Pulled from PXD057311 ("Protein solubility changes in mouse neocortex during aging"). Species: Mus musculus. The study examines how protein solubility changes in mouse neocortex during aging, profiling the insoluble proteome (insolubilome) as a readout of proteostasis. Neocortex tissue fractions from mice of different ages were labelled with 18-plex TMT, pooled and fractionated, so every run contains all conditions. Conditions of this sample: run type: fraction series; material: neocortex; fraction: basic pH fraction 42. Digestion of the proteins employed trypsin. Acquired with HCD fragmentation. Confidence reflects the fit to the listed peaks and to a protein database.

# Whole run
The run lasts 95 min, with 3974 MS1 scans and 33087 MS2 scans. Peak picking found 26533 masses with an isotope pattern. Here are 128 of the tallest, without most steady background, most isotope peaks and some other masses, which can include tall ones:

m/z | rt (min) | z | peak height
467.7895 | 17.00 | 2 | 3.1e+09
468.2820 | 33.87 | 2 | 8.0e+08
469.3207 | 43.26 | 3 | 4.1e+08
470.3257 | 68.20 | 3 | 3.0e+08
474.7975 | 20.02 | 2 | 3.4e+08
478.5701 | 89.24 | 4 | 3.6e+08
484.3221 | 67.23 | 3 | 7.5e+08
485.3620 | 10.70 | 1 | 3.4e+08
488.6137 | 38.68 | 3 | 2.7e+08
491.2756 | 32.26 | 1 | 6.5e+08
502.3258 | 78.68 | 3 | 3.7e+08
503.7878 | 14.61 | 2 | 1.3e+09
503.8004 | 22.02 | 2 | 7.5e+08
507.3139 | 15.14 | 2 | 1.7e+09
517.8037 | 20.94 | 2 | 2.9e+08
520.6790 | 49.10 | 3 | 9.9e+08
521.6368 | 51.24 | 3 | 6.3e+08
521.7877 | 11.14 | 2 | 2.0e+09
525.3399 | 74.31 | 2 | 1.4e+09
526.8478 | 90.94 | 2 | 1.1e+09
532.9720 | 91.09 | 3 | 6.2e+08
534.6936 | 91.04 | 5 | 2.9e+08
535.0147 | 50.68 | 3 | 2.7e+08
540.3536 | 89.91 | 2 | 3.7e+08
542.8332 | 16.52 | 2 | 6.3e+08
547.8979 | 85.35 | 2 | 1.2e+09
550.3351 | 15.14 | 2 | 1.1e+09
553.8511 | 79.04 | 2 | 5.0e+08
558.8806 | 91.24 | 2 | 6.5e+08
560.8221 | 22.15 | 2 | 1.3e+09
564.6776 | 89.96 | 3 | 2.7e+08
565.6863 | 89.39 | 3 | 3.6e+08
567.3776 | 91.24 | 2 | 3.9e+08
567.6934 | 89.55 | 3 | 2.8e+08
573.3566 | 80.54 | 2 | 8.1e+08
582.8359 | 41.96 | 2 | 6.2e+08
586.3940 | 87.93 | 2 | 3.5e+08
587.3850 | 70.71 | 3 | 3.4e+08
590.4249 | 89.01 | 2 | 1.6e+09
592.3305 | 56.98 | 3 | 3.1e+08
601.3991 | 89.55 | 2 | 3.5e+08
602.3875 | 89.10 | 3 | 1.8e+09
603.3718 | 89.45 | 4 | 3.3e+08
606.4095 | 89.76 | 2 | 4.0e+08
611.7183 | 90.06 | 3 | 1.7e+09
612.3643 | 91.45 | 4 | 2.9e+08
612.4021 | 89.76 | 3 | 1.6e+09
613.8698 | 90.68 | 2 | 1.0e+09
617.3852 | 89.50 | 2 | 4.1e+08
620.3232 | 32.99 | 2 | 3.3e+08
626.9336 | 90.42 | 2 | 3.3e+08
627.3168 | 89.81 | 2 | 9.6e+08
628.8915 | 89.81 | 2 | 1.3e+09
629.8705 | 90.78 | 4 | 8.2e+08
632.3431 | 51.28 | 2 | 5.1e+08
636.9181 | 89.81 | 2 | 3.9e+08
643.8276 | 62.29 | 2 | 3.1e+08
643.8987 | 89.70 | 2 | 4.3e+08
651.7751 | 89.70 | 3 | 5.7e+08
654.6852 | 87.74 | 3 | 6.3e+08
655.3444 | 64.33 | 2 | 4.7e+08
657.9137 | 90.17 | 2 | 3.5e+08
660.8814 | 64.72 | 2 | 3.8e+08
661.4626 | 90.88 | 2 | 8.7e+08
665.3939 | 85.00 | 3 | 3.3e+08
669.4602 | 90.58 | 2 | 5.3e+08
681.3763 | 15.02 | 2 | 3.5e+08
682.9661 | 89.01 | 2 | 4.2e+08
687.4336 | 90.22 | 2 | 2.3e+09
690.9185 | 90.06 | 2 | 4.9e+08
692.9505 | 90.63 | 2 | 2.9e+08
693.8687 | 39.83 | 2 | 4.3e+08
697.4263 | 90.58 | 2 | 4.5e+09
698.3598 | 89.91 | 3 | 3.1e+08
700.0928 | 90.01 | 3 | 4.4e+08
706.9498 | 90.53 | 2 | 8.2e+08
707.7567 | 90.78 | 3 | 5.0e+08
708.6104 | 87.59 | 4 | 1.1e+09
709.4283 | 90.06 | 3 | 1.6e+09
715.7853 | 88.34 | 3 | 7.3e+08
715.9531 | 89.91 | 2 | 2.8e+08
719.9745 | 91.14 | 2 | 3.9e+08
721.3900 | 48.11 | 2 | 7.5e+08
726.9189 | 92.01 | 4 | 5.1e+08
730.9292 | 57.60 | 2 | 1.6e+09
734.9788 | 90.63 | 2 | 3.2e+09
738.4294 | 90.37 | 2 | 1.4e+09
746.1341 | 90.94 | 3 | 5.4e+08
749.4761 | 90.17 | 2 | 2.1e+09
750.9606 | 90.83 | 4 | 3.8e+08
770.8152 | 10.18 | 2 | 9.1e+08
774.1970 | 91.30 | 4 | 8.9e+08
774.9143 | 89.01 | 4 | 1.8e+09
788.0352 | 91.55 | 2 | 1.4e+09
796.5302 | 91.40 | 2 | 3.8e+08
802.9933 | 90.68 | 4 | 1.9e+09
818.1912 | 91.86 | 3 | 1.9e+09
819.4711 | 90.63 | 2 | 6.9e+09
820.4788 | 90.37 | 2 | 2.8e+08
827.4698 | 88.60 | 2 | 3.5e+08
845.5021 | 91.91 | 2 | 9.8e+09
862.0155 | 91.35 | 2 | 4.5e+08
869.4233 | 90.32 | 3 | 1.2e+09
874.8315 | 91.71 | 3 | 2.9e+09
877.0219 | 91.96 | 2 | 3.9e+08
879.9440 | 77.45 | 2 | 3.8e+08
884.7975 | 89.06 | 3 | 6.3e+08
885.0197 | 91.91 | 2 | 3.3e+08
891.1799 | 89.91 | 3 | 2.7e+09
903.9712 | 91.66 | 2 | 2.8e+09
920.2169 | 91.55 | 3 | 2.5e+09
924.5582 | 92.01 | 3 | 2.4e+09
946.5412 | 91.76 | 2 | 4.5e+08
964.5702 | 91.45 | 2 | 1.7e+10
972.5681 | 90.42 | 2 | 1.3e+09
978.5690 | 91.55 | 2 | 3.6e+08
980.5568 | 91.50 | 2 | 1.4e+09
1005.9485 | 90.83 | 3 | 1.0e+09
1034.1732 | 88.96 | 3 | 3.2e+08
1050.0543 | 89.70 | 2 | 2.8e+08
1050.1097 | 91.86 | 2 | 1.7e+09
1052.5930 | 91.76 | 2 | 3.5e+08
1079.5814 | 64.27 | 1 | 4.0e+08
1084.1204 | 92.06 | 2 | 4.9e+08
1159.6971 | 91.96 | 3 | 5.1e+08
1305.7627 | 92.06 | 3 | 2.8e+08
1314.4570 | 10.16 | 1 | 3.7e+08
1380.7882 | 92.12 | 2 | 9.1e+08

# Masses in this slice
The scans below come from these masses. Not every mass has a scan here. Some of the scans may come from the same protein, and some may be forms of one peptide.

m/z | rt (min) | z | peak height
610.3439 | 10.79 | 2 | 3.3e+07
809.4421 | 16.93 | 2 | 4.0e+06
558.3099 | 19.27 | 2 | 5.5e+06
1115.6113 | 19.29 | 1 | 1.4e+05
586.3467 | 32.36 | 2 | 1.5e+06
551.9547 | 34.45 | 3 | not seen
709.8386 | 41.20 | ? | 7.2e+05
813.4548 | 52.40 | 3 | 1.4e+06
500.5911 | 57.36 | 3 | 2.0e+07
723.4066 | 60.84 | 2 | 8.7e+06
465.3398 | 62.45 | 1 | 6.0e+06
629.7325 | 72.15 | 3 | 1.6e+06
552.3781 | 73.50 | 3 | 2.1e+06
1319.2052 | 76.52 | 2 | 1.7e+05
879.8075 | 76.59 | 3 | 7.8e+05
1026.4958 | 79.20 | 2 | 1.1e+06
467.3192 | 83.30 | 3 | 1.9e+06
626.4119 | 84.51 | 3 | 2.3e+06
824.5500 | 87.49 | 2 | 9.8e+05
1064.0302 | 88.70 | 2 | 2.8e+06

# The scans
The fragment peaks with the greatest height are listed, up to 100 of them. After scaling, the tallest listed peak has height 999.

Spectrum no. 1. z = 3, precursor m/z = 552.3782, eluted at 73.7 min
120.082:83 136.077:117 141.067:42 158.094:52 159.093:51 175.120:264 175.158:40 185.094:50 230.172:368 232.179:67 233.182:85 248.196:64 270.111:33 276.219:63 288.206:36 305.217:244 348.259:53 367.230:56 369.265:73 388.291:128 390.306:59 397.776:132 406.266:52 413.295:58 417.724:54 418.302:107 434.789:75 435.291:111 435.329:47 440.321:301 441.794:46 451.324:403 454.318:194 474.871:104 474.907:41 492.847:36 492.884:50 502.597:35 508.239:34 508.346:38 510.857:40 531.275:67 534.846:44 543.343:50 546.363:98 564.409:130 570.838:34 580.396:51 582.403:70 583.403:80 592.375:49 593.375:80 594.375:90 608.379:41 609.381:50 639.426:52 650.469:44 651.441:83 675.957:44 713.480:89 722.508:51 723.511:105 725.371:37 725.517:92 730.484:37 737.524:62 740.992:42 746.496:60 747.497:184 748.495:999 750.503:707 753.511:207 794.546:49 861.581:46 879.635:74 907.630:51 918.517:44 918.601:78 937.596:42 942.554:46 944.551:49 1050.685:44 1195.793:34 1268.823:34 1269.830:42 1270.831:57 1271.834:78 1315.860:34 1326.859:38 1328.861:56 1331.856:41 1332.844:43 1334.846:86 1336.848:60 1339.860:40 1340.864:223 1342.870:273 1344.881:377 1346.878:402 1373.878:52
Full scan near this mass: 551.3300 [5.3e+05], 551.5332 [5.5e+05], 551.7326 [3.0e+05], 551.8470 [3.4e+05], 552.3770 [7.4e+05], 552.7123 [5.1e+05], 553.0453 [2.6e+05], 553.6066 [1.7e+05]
Call: (+304.21)-K(+304.21)GLPSLK(+304.21) (99%)
Assigned peaks: y4 at 748.495, y1 at 451.324, intact tag at 305.217, b3^2+ at 454.318, b2^2+ at 397.776, y2 at 564.409, b5^2+ at 546.363, y3 at 651.441, y6 at 918.601, a3 at 879.635, b1^2+ at 369.265, b1 at 737.524, b3 at 907.630, b2 at 794.546, y5 at 861.581, y4-18 at 730.484

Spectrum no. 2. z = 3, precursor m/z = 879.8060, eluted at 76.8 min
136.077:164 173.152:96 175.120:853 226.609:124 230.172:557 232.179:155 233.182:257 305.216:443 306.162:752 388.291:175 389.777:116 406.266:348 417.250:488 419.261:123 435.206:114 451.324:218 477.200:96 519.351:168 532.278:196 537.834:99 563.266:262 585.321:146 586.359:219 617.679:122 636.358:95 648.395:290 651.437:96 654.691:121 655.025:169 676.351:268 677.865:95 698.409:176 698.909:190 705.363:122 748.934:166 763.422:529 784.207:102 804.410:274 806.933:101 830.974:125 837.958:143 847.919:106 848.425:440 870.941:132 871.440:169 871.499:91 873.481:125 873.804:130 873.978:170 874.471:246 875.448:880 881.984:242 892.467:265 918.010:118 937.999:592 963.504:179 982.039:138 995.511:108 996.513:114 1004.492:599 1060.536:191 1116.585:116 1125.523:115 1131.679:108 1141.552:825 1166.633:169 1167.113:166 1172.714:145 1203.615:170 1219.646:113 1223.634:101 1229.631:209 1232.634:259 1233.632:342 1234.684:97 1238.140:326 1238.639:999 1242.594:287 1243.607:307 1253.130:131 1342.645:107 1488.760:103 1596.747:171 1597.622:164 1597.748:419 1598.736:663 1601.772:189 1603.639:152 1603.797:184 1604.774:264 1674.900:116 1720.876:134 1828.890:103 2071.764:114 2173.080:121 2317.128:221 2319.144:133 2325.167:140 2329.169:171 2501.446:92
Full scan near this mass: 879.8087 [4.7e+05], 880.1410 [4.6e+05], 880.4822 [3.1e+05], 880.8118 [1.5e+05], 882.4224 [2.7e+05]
Call: (+304.21)-TLEDEAK(+304.21)THEAQIQEMR (99%)
Assigned peaks: y7 at 875.448, y1 at 175.120, y9 at 1141.552, y2 at 306.162, y8 at 1004.492, y13^2+ at 937.999, b4 at 763.422, intact tag at 305.216, b1 at 406.266, y10 M+1 at 1243.607, b3 at 648.395, y10 at 1242.594, y6 at 804.410, y5 at 676.351, b5 at 892.467, y4 at 563.266, b10^2+ at 881.984, b7^2+ M+1 at 698.909, b6 at 963.504, b7^2+ at 698.409, y12^2+ M+1 at 873.978, b15^2+ at 1166.633, b2 at 519.351, b8^2+ at 748.934, y11^2+ at 837.958, parent-18^3+ at 873.804, y12^2+ at 873.481, y11 at 1674.900, y16^2+ at 1116.585, y3 at 435.206, y14^2+ at 995.511, b16-17^2+ at 1223.634

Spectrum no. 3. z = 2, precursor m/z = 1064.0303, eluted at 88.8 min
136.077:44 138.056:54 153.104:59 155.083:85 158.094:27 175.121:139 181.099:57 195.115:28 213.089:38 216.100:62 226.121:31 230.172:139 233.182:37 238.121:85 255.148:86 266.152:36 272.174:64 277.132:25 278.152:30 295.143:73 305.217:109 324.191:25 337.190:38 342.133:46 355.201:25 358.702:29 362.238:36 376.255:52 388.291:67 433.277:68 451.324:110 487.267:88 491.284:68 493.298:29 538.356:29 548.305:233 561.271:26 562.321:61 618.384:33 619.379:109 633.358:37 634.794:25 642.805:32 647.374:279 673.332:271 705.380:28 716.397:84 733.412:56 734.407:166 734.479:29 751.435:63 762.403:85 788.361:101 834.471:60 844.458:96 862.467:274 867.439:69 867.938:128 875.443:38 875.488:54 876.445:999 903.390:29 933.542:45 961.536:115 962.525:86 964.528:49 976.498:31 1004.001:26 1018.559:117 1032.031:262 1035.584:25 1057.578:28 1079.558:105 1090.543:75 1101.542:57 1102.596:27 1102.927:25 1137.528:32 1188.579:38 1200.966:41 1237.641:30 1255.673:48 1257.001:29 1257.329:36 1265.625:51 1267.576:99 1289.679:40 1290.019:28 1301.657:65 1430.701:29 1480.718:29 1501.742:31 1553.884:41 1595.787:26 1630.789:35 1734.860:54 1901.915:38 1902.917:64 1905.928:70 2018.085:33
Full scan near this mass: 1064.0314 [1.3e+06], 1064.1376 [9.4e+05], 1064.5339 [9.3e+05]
Call: (+304.21)-QEAELSPEM(+15.99)ISSGSWR (90%)
Assigned peaks: parent-64^2+ at 1032.031, a4 at 734.407, y1 at 175.121, intact tag at 305.217, b6 at 962.525, b4 at 762.403, b1 at 433.277, y12-64 at 1301.657, b2 at 562.321, y10-64 at 1101.542, b5 at 875.488, y8-64 at 875.443, y11-64 at 1188.579, b3 at 633.358, y15-64 at 1630.789, y14-64 at 1501.742, y13-64 at 1430.701, y1-17 at 158.094

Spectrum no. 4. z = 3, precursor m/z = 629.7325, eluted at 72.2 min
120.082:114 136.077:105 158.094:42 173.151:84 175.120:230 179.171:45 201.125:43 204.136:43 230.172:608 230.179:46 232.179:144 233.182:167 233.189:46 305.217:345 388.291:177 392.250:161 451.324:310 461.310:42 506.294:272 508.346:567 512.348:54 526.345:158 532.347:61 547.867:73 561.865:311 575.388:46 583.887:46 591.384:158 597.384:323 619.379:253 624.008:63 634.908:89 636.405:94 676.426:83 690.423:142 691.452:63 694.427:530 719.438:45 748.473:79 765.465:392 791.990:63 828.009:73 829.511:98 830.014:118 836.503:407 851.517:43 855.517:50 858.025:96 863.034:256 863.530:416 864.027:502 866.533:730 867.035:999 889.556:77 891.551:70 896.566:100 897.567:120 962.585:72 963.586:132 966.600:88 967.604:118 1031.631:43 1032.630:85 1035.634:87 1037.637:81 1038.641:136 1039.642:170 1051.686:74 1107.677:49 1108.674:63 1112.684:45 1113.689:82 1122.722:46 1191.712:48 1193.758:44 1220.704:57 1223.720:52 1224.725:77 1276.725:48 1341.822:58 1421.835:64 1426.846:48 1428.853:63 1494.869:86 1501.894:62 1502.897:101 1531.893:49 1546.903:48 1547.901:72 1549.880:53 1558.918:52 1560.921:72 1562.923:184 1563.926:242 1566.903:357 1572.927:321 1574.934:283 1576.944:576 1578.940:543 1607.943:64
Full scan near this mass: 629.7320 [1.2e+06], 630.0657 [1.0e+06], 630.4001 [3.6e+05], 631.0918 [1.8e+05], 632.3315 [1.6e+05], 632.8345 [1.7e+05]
Call: (+304.21)-SNIK(+304.21)AAWGK(+304.21) (99%)
Assigned peaks: y2 at 508.346, y3 at 694.427, y5 at 836.503, y4 at 765.465, intact tag at 305.217, b6^2+ at 597.384, b5^2+ at 561.865, y1 at 451.324, b2 at 506.294, b3 at 619.379, b1 at 392.250, a3 at 591.384, b4^2+ at 526.345, b7^2+ at 690.423, y6^2+ at 634.908, y8^2+ at 748.473, b4 at 1051.686, y7^2+ at 691.452, internal K(+304.21)AA at 575.388, b5 at 1122.722, b6 at 1193.758

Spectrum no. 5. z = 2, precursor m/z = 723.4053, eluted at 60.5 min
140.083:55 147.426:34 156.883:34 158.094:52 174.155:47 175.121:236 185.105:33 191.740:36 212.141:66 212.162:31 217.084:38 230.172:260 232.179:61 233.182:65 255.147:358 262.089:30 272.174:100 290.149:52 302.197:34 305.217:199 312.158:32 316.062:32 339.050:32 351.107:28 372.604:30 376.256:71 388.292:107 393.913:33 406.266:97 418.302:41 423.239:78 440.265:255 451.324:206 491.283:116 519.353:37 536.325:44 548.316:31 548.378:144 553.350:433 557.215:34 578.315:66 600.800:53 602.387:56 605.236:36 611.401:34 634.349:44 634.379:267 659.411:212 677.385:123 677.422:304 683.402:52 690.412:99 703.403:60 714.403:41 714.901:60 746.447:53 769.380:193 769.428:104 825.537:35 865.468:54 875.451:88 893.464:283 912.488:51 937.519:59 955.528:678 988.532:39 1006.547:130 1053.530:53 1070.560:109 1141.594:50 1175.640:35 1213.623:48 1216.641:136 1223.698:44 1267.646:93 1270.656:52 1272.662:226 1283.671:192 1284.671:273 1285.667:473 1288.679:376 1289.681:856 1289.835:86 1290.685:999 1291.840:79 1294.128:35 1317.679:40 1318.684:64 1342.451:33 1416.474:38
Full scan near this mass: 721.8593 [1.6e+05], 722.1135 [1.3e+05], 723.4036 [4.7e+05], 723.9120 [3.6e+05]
Call: (+304.21)-ADSVSELPAPR (99%)
Assigned peaks: y9 at 955.528, y5 at 553.350, y2-17 at 255.147, b6 at 893.464, y4 at 440.265, y1 at 175.121, intact tag at 305.217, b7 at 1006.547, b4 at 677.385, b2 at 491.283, y10 at 1070.560, y7 at 769.428, y2 at 272.174, b6-18 at 875.451, y4-17 at 423.239, b1 at 376.256, b3 at 578.315, parent-18^2+ M+1 at 714.901, y9-18 at 937.519, a6 at 865.468, y10-17 at 1053.530, y1-17 at 158.094, y5-17 at 536.325, parent-18^2+ at 714.403, b7-18 at 988.532

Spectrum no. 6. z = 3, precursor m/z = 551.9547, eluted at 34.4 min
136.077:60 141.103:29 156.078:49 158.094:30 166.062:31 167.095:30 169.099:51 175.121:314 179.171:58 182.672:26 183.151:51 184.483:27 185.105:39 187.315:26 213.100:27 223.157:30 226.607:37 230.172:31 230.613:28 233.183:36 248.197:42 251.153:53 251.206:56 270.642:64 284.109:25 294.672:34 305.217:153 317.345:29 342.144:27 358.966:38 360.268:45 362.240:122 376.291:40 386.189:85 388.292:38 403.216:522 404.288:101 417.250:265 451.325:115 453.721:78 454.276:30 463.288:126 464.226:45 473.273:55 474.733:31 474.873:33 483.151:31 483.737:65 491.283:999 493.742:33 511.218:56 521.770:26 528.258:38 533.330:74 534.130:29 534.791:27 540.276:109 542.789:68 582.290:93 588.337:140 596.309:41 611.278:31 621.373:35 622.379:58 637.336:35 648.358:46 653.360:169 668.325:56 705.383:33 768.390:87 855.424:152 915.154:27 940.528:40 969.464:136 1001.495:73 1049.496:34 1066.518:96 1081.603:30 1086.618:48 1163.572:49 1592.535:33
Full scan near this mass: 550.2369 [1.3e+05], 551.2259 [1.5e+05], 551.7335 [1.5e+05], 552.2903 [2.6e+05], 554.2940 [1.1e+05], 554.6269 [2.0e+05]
Call: (+304.21)-GEPPNSDLHPMR (99%)
Assigned peaks: b2 at 491.283, y3 at 403.216, y1 at 175.121, y5 at 653.360, intact tag at 305.217, y7 at 855.424, b3 at 588.337, y8 at 969.464, a2 at 463.288, b1 at 362.240, y4 at 540.276, y9 at 1066.518, y10^2+ at 582.290, y6 at 768.390, y3-17 at 386.189, b7 at 1001.495, y4^2+ at 270.642, internal PPNSD at 511.218, b2-18 at 473.273, internal LH at 251.153, y10 at 1163.572, y9-17 at 1049.496, internal LH-28 at 223.157, y1-17 at 158.094

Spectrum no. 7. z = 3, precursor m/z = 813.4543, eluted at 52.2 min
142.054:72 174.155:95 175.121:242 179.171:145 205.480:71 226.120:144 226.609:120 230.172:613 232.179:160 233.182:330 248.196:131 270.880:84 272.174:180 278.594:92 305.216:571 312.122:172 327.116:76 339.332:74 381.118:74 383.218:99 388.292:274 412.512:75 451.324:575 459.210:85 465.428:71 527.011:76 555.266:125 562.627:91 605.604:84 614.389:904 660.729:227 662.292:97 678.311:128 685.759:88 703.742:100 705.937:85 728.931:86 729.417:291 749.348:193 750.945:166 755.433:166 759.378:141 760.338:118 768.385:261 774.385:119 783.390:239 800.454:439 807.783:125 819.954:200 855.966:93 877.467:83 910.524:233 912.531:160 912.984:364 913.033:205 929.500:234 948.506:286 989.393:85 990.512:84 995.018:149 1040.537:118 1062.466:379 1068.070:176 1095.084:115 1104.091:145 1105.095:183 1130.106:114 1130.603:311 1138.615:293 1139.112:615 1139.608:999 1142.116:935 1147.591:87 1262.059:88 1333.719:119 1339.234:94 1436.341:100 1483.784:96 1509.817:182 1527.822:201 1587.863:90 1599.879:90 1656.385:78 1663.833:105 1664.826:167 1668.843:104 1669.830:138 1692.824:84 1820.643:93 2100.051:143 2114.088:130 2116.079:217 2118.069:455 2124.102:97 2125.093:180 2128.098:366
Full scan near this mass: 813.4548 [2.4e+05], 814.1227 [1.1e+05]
Call: (+42.01)-GETEGK(+304.21)K(+304.21)EEADYK(+304.21) (99%)
Assigned peaks: y2 at 614.389, y1 at 451.324, intact tag at 305.216, y4 at 800.454, b11^2+ at 912.984, y3 at 729.417, b6 at 948.506, y5 at 929.500, b9^2+ at 819.954, b3-18 at 312.122, b8^2+ at 755.433, parent-17^3+ at 807.783, y6-18 at 1040.537, y10^3+ at 703.742

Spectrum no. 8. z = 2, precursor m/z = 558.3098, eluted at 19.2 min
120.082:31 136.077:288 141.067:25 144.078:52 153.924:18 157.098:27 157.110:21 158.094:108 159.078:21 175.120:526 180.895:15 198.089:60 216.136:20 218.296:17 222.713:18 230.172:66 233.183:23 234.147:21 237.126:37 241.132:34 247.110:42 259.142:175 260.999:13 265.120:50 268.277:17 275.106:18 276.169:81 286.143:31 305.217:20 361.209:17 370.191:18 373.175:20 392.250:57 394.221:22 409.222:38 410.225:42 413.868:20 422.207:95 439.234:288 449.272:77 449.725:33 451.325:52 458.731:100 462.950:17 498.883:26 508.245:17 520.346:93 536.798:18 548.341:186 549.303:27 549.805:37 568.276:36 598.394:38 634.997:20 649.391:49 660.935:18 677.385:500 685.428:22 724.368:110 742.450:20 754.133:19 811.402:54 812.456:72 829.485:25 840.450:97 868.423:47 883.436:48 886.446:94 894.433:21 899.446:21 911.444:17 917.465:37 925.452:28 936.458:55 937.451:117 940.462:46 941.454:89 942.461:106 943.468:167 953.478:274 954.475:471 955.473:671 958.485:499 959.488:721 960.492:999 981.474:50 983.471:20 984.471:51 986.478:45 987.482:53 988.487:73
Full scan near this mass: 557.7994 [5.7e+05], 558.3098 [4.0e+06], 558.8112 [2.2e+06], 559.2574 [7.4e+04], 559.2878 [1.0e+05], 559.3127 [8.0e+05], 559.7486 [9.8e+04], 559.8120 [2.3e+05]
Call: (+304.21)-SGVEYTR (99%)
Assigned peaks: y1 at 175.120, b4 at 677.385, Y immonium at 136.077, y3 at 439.234, b3 at 548.341, y2-17 at 259.142, y6 at 724.368, y1-17 at 158.094, b5 at 840.450, y3-17 at 422.207, a3 at 520.346, y2 at 276.169, b2 at 449.272, a5 at 812.456, b1 at 392.250, a4 at 649.391, parent-18^2+ M+1 at 549.805, y4 at 568.276, internal GVE at 286.143, parent-18^2+ at 549.303, y1-18 at 157.110, intact tag at 305.217

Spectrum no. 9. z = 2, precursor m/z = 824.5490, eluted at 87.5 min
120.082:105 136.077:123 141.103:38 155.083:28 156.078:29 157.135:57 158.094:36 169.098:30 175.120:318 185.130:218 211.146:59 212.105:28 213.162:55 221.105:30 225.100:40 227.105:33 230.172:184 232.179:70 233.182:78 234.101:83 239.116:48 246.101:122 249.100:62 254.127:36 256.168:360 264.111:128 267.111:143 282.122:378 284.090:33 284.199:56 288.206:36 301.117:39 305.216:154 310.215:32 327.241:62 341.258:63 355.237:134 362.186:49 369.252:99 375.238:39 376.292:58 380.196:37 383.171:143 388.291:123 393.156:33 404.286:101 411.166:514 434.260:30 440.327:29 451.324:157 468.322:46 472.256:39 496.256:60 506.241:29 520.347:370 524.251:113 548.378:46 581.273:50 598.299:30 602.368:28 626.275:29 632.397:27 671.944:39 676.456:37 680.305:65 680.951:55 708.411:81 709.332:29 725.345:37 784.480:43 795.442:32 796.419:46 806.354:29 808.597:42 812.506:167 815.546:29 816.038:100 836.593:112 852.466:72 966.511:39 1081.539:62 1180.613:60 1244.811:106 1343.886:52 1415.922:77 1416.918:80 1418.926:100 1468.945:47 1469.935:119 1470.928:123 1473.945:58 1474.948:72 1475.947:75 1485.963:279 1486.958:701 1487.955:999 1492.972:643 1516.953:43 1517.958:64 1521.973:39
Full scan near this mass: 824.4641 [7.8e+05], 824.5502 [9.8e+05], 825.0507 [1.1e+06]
Call: (+304.21)-VK(+304.21)PLLNSIR (90%)
Assigned peaks: y1 at 175.120, y7 at 812.506, intact tag at 305.216, b2 at 836.593, y8 at 1244.811, b1 at 404.286, parent-17^2+ at 816.038, a1 at 376.292, b7^2+ at 680.951, a2 at 808.597, b7-18^2+ at 671.944, y3 at 375.238, y4-17 at 472.256, y1-17 at 158.094, y2 at 288.206, parent-18^2+ at 815.546, y5 at 602.368

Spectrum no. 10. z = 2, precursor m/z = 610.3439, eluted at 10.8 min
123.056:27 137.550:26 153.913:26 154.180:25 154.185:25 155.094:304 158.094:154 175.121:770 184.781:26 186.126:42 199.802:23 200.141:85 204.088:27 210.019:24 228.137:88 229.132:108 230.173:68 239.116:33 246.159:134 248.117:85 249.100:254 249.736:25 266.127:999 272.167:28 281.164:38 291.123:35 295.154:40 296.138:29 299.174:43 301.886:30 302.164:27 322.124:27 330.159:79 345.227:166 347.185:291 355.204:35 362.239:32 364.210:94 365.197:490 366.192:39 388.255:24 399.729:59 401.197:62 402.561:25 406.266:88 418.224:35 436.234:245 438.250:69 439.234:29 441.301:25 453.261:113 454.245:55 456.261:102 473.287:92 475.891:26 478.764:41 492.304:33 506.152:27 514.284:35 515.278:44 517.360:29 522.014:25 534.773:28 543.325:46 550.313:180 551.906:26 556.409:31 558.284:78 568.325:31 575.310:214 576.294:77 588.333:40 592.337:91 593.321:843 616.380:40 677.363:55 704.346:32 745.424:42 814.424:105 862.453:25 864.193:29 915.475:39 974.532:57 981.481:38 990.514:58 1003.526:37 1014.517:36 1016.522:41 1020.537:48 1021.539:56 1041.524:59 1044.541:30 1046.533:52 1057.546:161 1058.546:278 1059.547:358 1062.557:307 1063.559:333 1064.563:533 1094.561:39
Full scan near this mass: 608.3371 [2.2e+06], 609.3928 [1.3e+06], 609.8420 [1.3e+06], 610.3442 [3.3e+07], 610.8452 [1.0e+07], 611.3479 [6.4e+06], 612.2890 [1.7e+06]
Call: (+304.21)-THTTAASAR (95%)
Assigned peaks: y1 at 175.121, y1-17 at 158.094, y2 at 246.159, y2-17 at 229.132, y8 at 814.424, b4-18^2+ at 364.210, b1 at 406.266, b5-18^2+ at 399.729, b7 at 974.532, y7 at 677.363, b2 at 543.325, b4 at 745.424, b7-18^2+ at 478.764, a3 at 616.380, b8-18^2+ at 514.284

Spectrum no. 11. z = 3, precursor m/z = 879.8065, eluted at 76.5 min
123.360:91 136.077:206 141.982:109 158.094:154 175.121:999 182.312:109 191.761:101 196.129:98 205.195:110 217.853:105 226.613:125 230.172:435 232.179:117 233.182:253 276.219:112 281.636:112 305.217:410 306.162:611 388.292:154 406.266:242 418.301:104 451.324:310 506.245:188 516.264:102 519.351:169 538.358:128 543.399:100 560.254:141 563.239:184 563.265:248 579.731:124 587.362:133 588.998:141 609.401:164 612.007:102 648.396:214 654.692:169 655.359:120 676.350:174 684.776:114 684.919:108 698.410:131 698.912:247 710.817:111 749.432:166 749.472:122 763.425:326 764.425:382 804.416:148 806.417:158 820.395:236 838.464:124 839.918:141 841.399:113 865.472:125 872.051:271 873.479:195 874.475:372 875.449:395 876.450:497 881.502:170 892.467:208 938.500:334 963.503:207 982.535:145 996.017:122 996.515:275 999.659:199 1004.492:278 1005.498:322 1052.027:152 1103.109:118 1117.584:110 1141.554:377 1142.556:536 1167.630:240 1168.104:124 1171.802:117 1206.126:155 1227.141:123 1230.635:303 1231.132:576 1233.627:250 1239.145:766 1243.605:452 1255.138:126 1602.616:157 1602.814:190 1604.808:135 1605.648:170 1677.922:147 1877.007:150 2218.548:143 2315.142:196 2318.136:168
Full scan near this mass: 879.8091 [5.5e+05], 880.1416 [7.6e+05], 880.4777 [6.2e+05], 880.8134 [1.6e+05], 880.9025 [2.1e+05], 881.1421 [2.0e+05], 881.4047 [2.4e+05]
The same precursor as scan 2 and at about the same time. Recurring here: that scan's y2, y4, y5, y6, y7, y8, y9 and y12^2+.
Call: (+304.21)-TLEDEAK(+304.21)THEAQIQEMR (99%)
Assigned peaks: y1 at 175.121, y2 at 306.162, intact tag at 305.217, y7 at 875.449, y9 at 1141.554, b4 at 763.425, y8 M+1 at 1005.498, y8 at 1004.492, y4 at 563.265, b1 at 406.266, b3 at 648.396, b5 at 892.467, b6 at 963.503, y12^2+ at 873.479, y5 at 676.350, b2 at 519.351, y1-17 at 158.094, y6 at 804.416, b7^2+ at 698.410

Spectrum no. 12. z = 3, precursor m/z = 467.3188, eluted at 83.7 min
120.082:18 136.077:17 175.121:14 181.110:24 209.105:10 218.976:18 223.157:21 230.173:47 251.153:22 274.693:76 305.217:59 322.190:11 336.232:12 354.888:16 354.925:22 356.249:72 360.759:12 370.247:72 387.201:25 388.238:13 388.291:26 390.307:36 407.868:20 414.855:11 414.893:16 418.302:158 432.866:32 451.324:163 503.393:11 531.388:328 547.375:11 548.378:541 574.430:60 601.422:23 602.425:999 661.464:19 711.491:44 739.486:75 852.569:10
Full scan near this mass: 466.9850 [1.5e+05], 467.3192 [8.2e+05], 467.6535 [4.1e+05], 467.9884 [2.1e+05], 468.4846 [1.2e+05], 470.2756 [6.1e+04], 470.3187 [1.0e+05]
Call: (+304.21)-LLAHLPK(+304.21) (99%)
Assigned peaks: b3 at 602.425, y2 at 548.378, b2 at 531.388, y1 at 451.324, b1 at 418.302, y2^2+ at 274.693, b4 at 739.486, b4^2+ at 370.247, a3 at 574.430, intact tag at 305.217, a4 at 711.491, a1 at 390.307, internal AH-28 at 181.110, internal HL at 251.153, internal HL-28 at 223.157, y3 at 661.464, internal LAH at 322.190, a2 at 503.393, b5 at 852.569, internal AH at 209.105

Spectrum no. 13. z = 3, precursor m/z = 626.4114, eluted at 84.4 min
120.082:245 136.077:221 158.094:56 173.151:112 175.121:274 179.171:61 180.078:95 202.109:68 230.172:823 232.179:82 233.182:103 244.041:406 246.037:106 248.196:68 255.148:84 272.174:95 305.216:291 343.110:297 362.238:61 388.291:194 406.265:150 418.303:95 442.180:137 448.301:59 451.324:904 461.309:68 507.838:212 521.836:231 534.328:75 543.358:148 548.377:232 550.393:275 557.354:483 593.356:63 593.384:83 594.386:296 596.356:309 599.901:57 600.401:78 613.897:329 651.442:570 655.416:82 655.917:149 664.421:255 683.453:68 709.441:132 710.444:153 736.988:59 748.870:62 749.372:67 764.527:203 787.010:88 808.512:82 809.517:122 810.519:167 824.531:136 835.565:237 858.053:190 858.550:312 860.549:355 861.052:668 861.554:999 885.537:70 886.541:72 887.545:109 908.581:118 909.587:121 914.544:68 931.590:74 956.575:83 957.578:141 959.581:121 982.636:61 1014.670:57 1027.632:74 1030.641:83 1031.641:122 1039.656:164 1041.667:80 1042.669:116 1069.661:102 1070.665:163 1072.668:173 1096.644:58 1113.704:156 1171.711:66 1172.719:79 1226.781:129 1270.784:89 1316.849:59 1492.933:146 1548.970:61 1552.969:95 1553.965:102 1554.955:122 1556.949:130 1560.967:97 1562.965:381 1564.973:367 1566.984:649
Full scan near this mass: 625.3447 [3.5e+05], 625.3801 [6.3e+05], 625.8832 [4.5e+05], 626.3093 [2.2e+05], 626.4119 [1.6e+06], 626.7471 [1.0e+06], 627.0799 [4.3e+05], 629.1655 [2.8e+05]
Call: (+304.21)-TK(+304.21)GFAITVK(+304.21) (99%)
Assigned peaks: y1 at 451.324, y3 at 651.442, b5^2+ at 557.354, b6^2+ at 613.897, intact tag at 305.216, y2 at 550.393, b7^2+ at 664.421, F immonium at 120.082, y5 at 835.565, b4^2+ at 521.836, y4 at 764.527, y7 at 1039.656, b5 at 1113.704, b1 at 406.265, b6 at 1226.781, b4 at 1042.669, b7-18^2+ at 655.416, y6 at 982.636, b3^2+ at 448.301, a4 at 1014.670

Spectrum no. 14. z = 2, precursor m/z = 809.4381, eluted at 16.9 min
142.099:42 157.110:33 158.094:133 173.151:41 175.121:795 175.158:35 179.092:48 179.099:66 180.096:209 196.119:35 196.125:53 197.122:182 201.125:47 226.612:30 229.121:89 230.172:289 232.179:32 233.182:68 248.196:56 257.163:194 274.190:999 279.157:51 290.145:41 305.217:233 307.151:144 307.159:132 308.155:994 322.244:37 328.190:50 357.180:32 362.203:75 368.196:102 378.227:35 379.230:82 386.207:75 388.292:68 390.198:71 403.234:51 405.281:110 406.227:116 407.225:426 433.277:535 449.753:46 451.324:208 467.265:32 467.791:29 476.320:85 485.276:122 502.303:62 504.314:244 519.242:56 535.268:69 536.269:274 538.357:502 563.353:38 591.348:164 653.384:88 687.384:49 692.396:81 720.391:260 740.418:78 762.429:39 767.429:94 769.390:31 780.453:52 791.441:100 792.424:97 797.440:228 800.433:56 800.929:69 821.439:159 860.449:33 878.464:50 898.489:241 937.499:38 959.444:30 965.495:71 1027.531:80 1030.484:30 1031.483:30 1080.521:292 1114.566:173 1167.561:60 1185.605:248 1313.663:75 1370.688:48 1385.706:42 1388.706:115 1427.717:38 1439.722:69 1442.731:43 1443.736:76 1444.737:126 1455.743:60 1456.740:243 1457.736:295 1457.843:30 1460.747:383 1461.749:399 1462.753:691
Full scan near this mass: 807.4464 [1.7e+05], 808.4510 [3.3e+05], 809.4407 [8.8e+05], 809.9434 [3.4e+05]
Call: (+304.21)-QASETGSDSK(+304.21) (99%)
Assigned peaks: b1 at 433.277, y2 at 538.357, b8 at 1080.521, b4 at 720.391, y9 at 1185.605, b2 at 504.314, y6 at 898.489, intact tag at 305.217, y5 at 797.440, y1 at 451.324, y8 at 1114.566, b3 at 591.348, b5 at 821.439, a1 at 405.281, y3 at 653.384, a2 at 476.320, a4 at 692.396, y7 at 1027.531, y4 at 740.418, b7 at 965.495, parent-17^2+ at 800.929, b9 at 1167.561, parent-18^2+ at 800.433, b6 at 878.464, y6^2+ at 449.753, a7 at 937.499, a3 at 563.353, b6-18 at 860.449

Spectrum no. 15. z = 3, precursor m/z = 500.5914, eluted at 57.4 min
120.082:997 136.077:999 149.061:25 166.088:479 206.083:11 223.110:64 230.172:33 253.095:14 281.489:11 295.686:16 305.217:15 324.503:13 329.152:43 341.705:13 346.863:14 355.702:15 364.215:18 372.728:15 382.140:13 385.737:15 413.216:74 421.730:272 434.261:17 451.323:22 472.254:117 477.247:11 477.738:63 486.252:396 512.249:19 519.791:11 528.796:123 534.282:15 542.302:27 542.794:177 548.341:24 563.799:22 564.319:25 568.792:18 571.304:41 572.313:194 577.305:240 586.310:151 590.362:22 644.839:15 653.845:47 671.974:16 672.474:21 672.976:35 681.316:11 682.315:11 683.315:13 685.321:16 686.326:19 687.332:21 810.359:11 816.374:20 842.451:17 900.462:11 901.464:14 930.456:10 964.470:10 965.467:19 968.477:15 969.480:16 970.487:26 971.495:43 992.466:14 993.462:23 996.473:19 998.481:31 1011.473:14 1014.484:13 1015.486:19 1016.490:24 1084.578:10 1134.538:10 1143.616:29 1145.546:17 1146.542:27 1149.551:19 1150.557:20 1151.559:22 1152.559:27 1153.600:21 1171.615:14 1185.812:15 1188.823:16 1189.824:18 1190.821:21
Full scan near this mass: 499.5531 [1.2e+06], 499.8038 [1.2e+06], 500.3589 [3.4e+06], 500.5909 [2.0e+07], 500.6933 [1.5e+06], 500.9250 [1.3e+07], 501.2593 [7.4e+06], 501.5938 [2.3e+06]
Call: (+304.21)-ERHDELSYF (99%)
Assigned peaks: Y immonium at 136.077, F immonium at 120.082, y1 at 166.088, b5^2+ at 486.252, b4^2+ at 421.730, b7-18^2+ at 577.305, b6^2+ at 542.794, b7^2+ at 586.310, b4-17^2+ at 413.216, b5-17^2+ at 477.738, b5 at 971.495, y2 at 329.152, a7 at 1143.616, b2 at 590.362, b7-18 at 1153.600, b3^2+ at 364.215, b4 at 842.451, b1 at 434.261, b2^2+ at 295.686, b6-17^2+ at 534.282, b3-17^2+ at 355.702, intact tag at 305.217, b7 at 1171.615, internal HD at 253.095, internal HDE at 382.140, b5-18^2+ at 477.247, b6 at 1084.578

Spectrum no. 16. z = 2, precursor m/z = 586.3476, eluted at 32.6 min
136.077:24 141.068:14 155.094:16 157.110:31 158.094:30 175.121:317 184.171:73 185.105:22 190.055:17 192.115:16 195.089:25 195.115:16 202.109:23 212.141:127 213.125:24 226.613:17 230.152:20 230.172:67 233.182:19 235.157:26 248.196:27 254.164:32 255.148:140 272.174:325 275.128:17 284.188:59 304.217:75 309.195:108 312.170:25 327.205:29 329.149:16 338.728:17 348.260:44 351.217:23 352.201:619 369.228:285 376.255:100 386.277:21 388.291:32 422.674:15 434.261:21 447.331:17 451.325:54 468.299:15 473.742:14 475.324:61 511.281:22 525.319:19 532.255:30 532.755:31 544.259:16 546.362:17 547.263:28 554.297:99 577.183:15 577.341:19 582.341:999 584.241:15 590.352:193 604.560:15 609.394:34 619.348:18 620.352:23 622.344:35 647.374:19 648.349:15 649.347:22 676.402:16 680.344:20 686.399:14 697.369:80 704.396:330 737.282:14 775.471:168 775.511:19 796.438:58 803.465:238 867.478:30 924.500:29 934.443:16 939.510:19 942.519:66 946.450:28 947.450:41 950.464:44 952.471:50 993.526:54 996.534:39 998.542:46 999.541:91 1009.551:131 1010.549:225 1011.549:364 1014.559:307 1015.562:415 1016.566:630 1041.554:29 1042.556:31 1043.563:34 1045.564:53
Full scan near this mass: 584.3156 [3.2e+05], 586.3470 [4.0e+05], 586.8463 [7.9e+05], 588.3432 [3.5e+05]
Call: (+304.21)-AVDGGVPPR (99%)
Assigned peaks: y6 at 582.341, y3-17 at 352.201, b5 at 704.396, y2 at 272.174, y1 at 175.121, y3 at 369.228, b6 at 803.465, b3 at 590.352, a6 at 775.471, y2-17 at 255.148, b1 at 376.255, y7 at 697.369, b2 at 475.324, y8 at 796.438, a1 at 348.260, y2-18 at 254.164, y1-18 at 157.110, y1-17 at 158.094, y3-18 at 351.217, y7-17 at 680.344, b4 at 647.374, parent-18^2+ at 577.341, y5 at 525.319, a2 at 447.331, internal PP at 195.115, internal VDGG at 329.149, a5 at 676.402, y4 at 468.299

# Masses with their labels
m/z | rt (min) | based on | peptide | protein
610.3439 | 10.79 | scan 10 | (+304.21)-THTTAASAR | Farsa
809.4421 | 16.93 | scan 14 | (+304.21)-QASETGSDSK(+304.21) | Pcdh1
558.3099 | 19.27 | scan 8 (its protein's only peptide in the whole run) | (+304.21)-SGVEYTR | Sema4a (rests on one peptide)
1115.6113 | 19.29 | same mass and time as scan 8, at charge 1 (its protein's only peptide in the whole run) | (+304.21)-SGVEYTR | Sema4a (rests on one peptide)
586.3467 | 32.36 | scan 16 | (+304.21)-AVDGGVPPR | Pcdh1
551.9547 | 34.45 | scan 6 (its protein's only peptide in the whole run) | (+304.21)-GEPPNSDLHPMR | Stk25 (rests on one peptide)
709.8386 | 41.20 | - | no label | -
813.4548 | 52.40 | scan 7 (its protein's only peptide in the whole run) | (+42.01)-GETEGK(+304.21)K(+304.21)EEADYK(+304.21) | Dnal4 (rests on one peptide)
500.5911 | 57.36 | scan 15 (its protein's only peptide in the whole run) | (+304.21)-ERHDELSYF | Cstb (rests on one peptide)
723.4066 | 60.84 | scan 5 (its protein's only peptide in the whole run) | (+304.21)-ADSVSELPAPR | Chat (rests on one peptide)
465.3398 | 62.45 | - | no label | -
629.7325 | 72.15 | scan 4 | (+304.21)-SNIK(+304.21)AAWGK(+304.21) | Hba (or a close relative)
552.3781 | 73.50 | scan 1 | (+304.21)-K(+304.21)GLPSLK(+304.21) | Agpat4 (or a close relative)
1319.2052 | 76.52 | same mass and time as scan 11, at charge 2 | (+304.21)-TLEDEAK(+304.21)THEAQIQEMR | Myh9
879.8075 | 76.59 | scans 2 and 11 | (+304.21)-TLEDEAK(+304.21)THEAQIQEMR | Myh9
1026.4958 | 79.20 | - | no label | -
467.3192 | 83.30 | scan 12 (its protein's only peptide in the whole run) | (+304.21)-LLAHLPK(+304.21) | Pde7b (rests on one peptide)
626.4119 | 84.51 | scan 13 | (+304.21)-TK(+304.21)GFAITVK(+304.21) | Agpat4
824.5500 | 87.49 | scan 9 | (+304.21)-VK(+304.21)PLLNSIR | Myh9
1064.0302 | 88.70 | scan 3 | (+304.21)-QEAELSPEM(+15.99)ISSGSWR | Farsa

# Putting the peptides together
- Scans 1 and 13: 2 peptides of 1-acyl-sn-glycerol-3-phosphate acyltransferase delta (Agpat4, Q8K4X7). These scans cover residues 195-201 and 208-216 of its 378 residues. 1 of the peptides could also come from a close relative.
- Scans 2, 9 and 11: 2 peptides of Myosin-9 (Myh9, Q8VDD5). These scans cover residues 834-842 and 1175-1191 of its 1960 residues.
- Scans 3 and 10: 2 peptides of Phenylalanine--tRNA ligase alpha subunit (Farsa, Q8C0C7). These scans cover residues 188-203 and 326-334 of its 508 residues.
- Scans 14 and 16: 2 peptides of Protocadherin 1 (Pcdh1, F7BJK1). These scans cover residues 283-292 and 526-534 of its 1077 residues.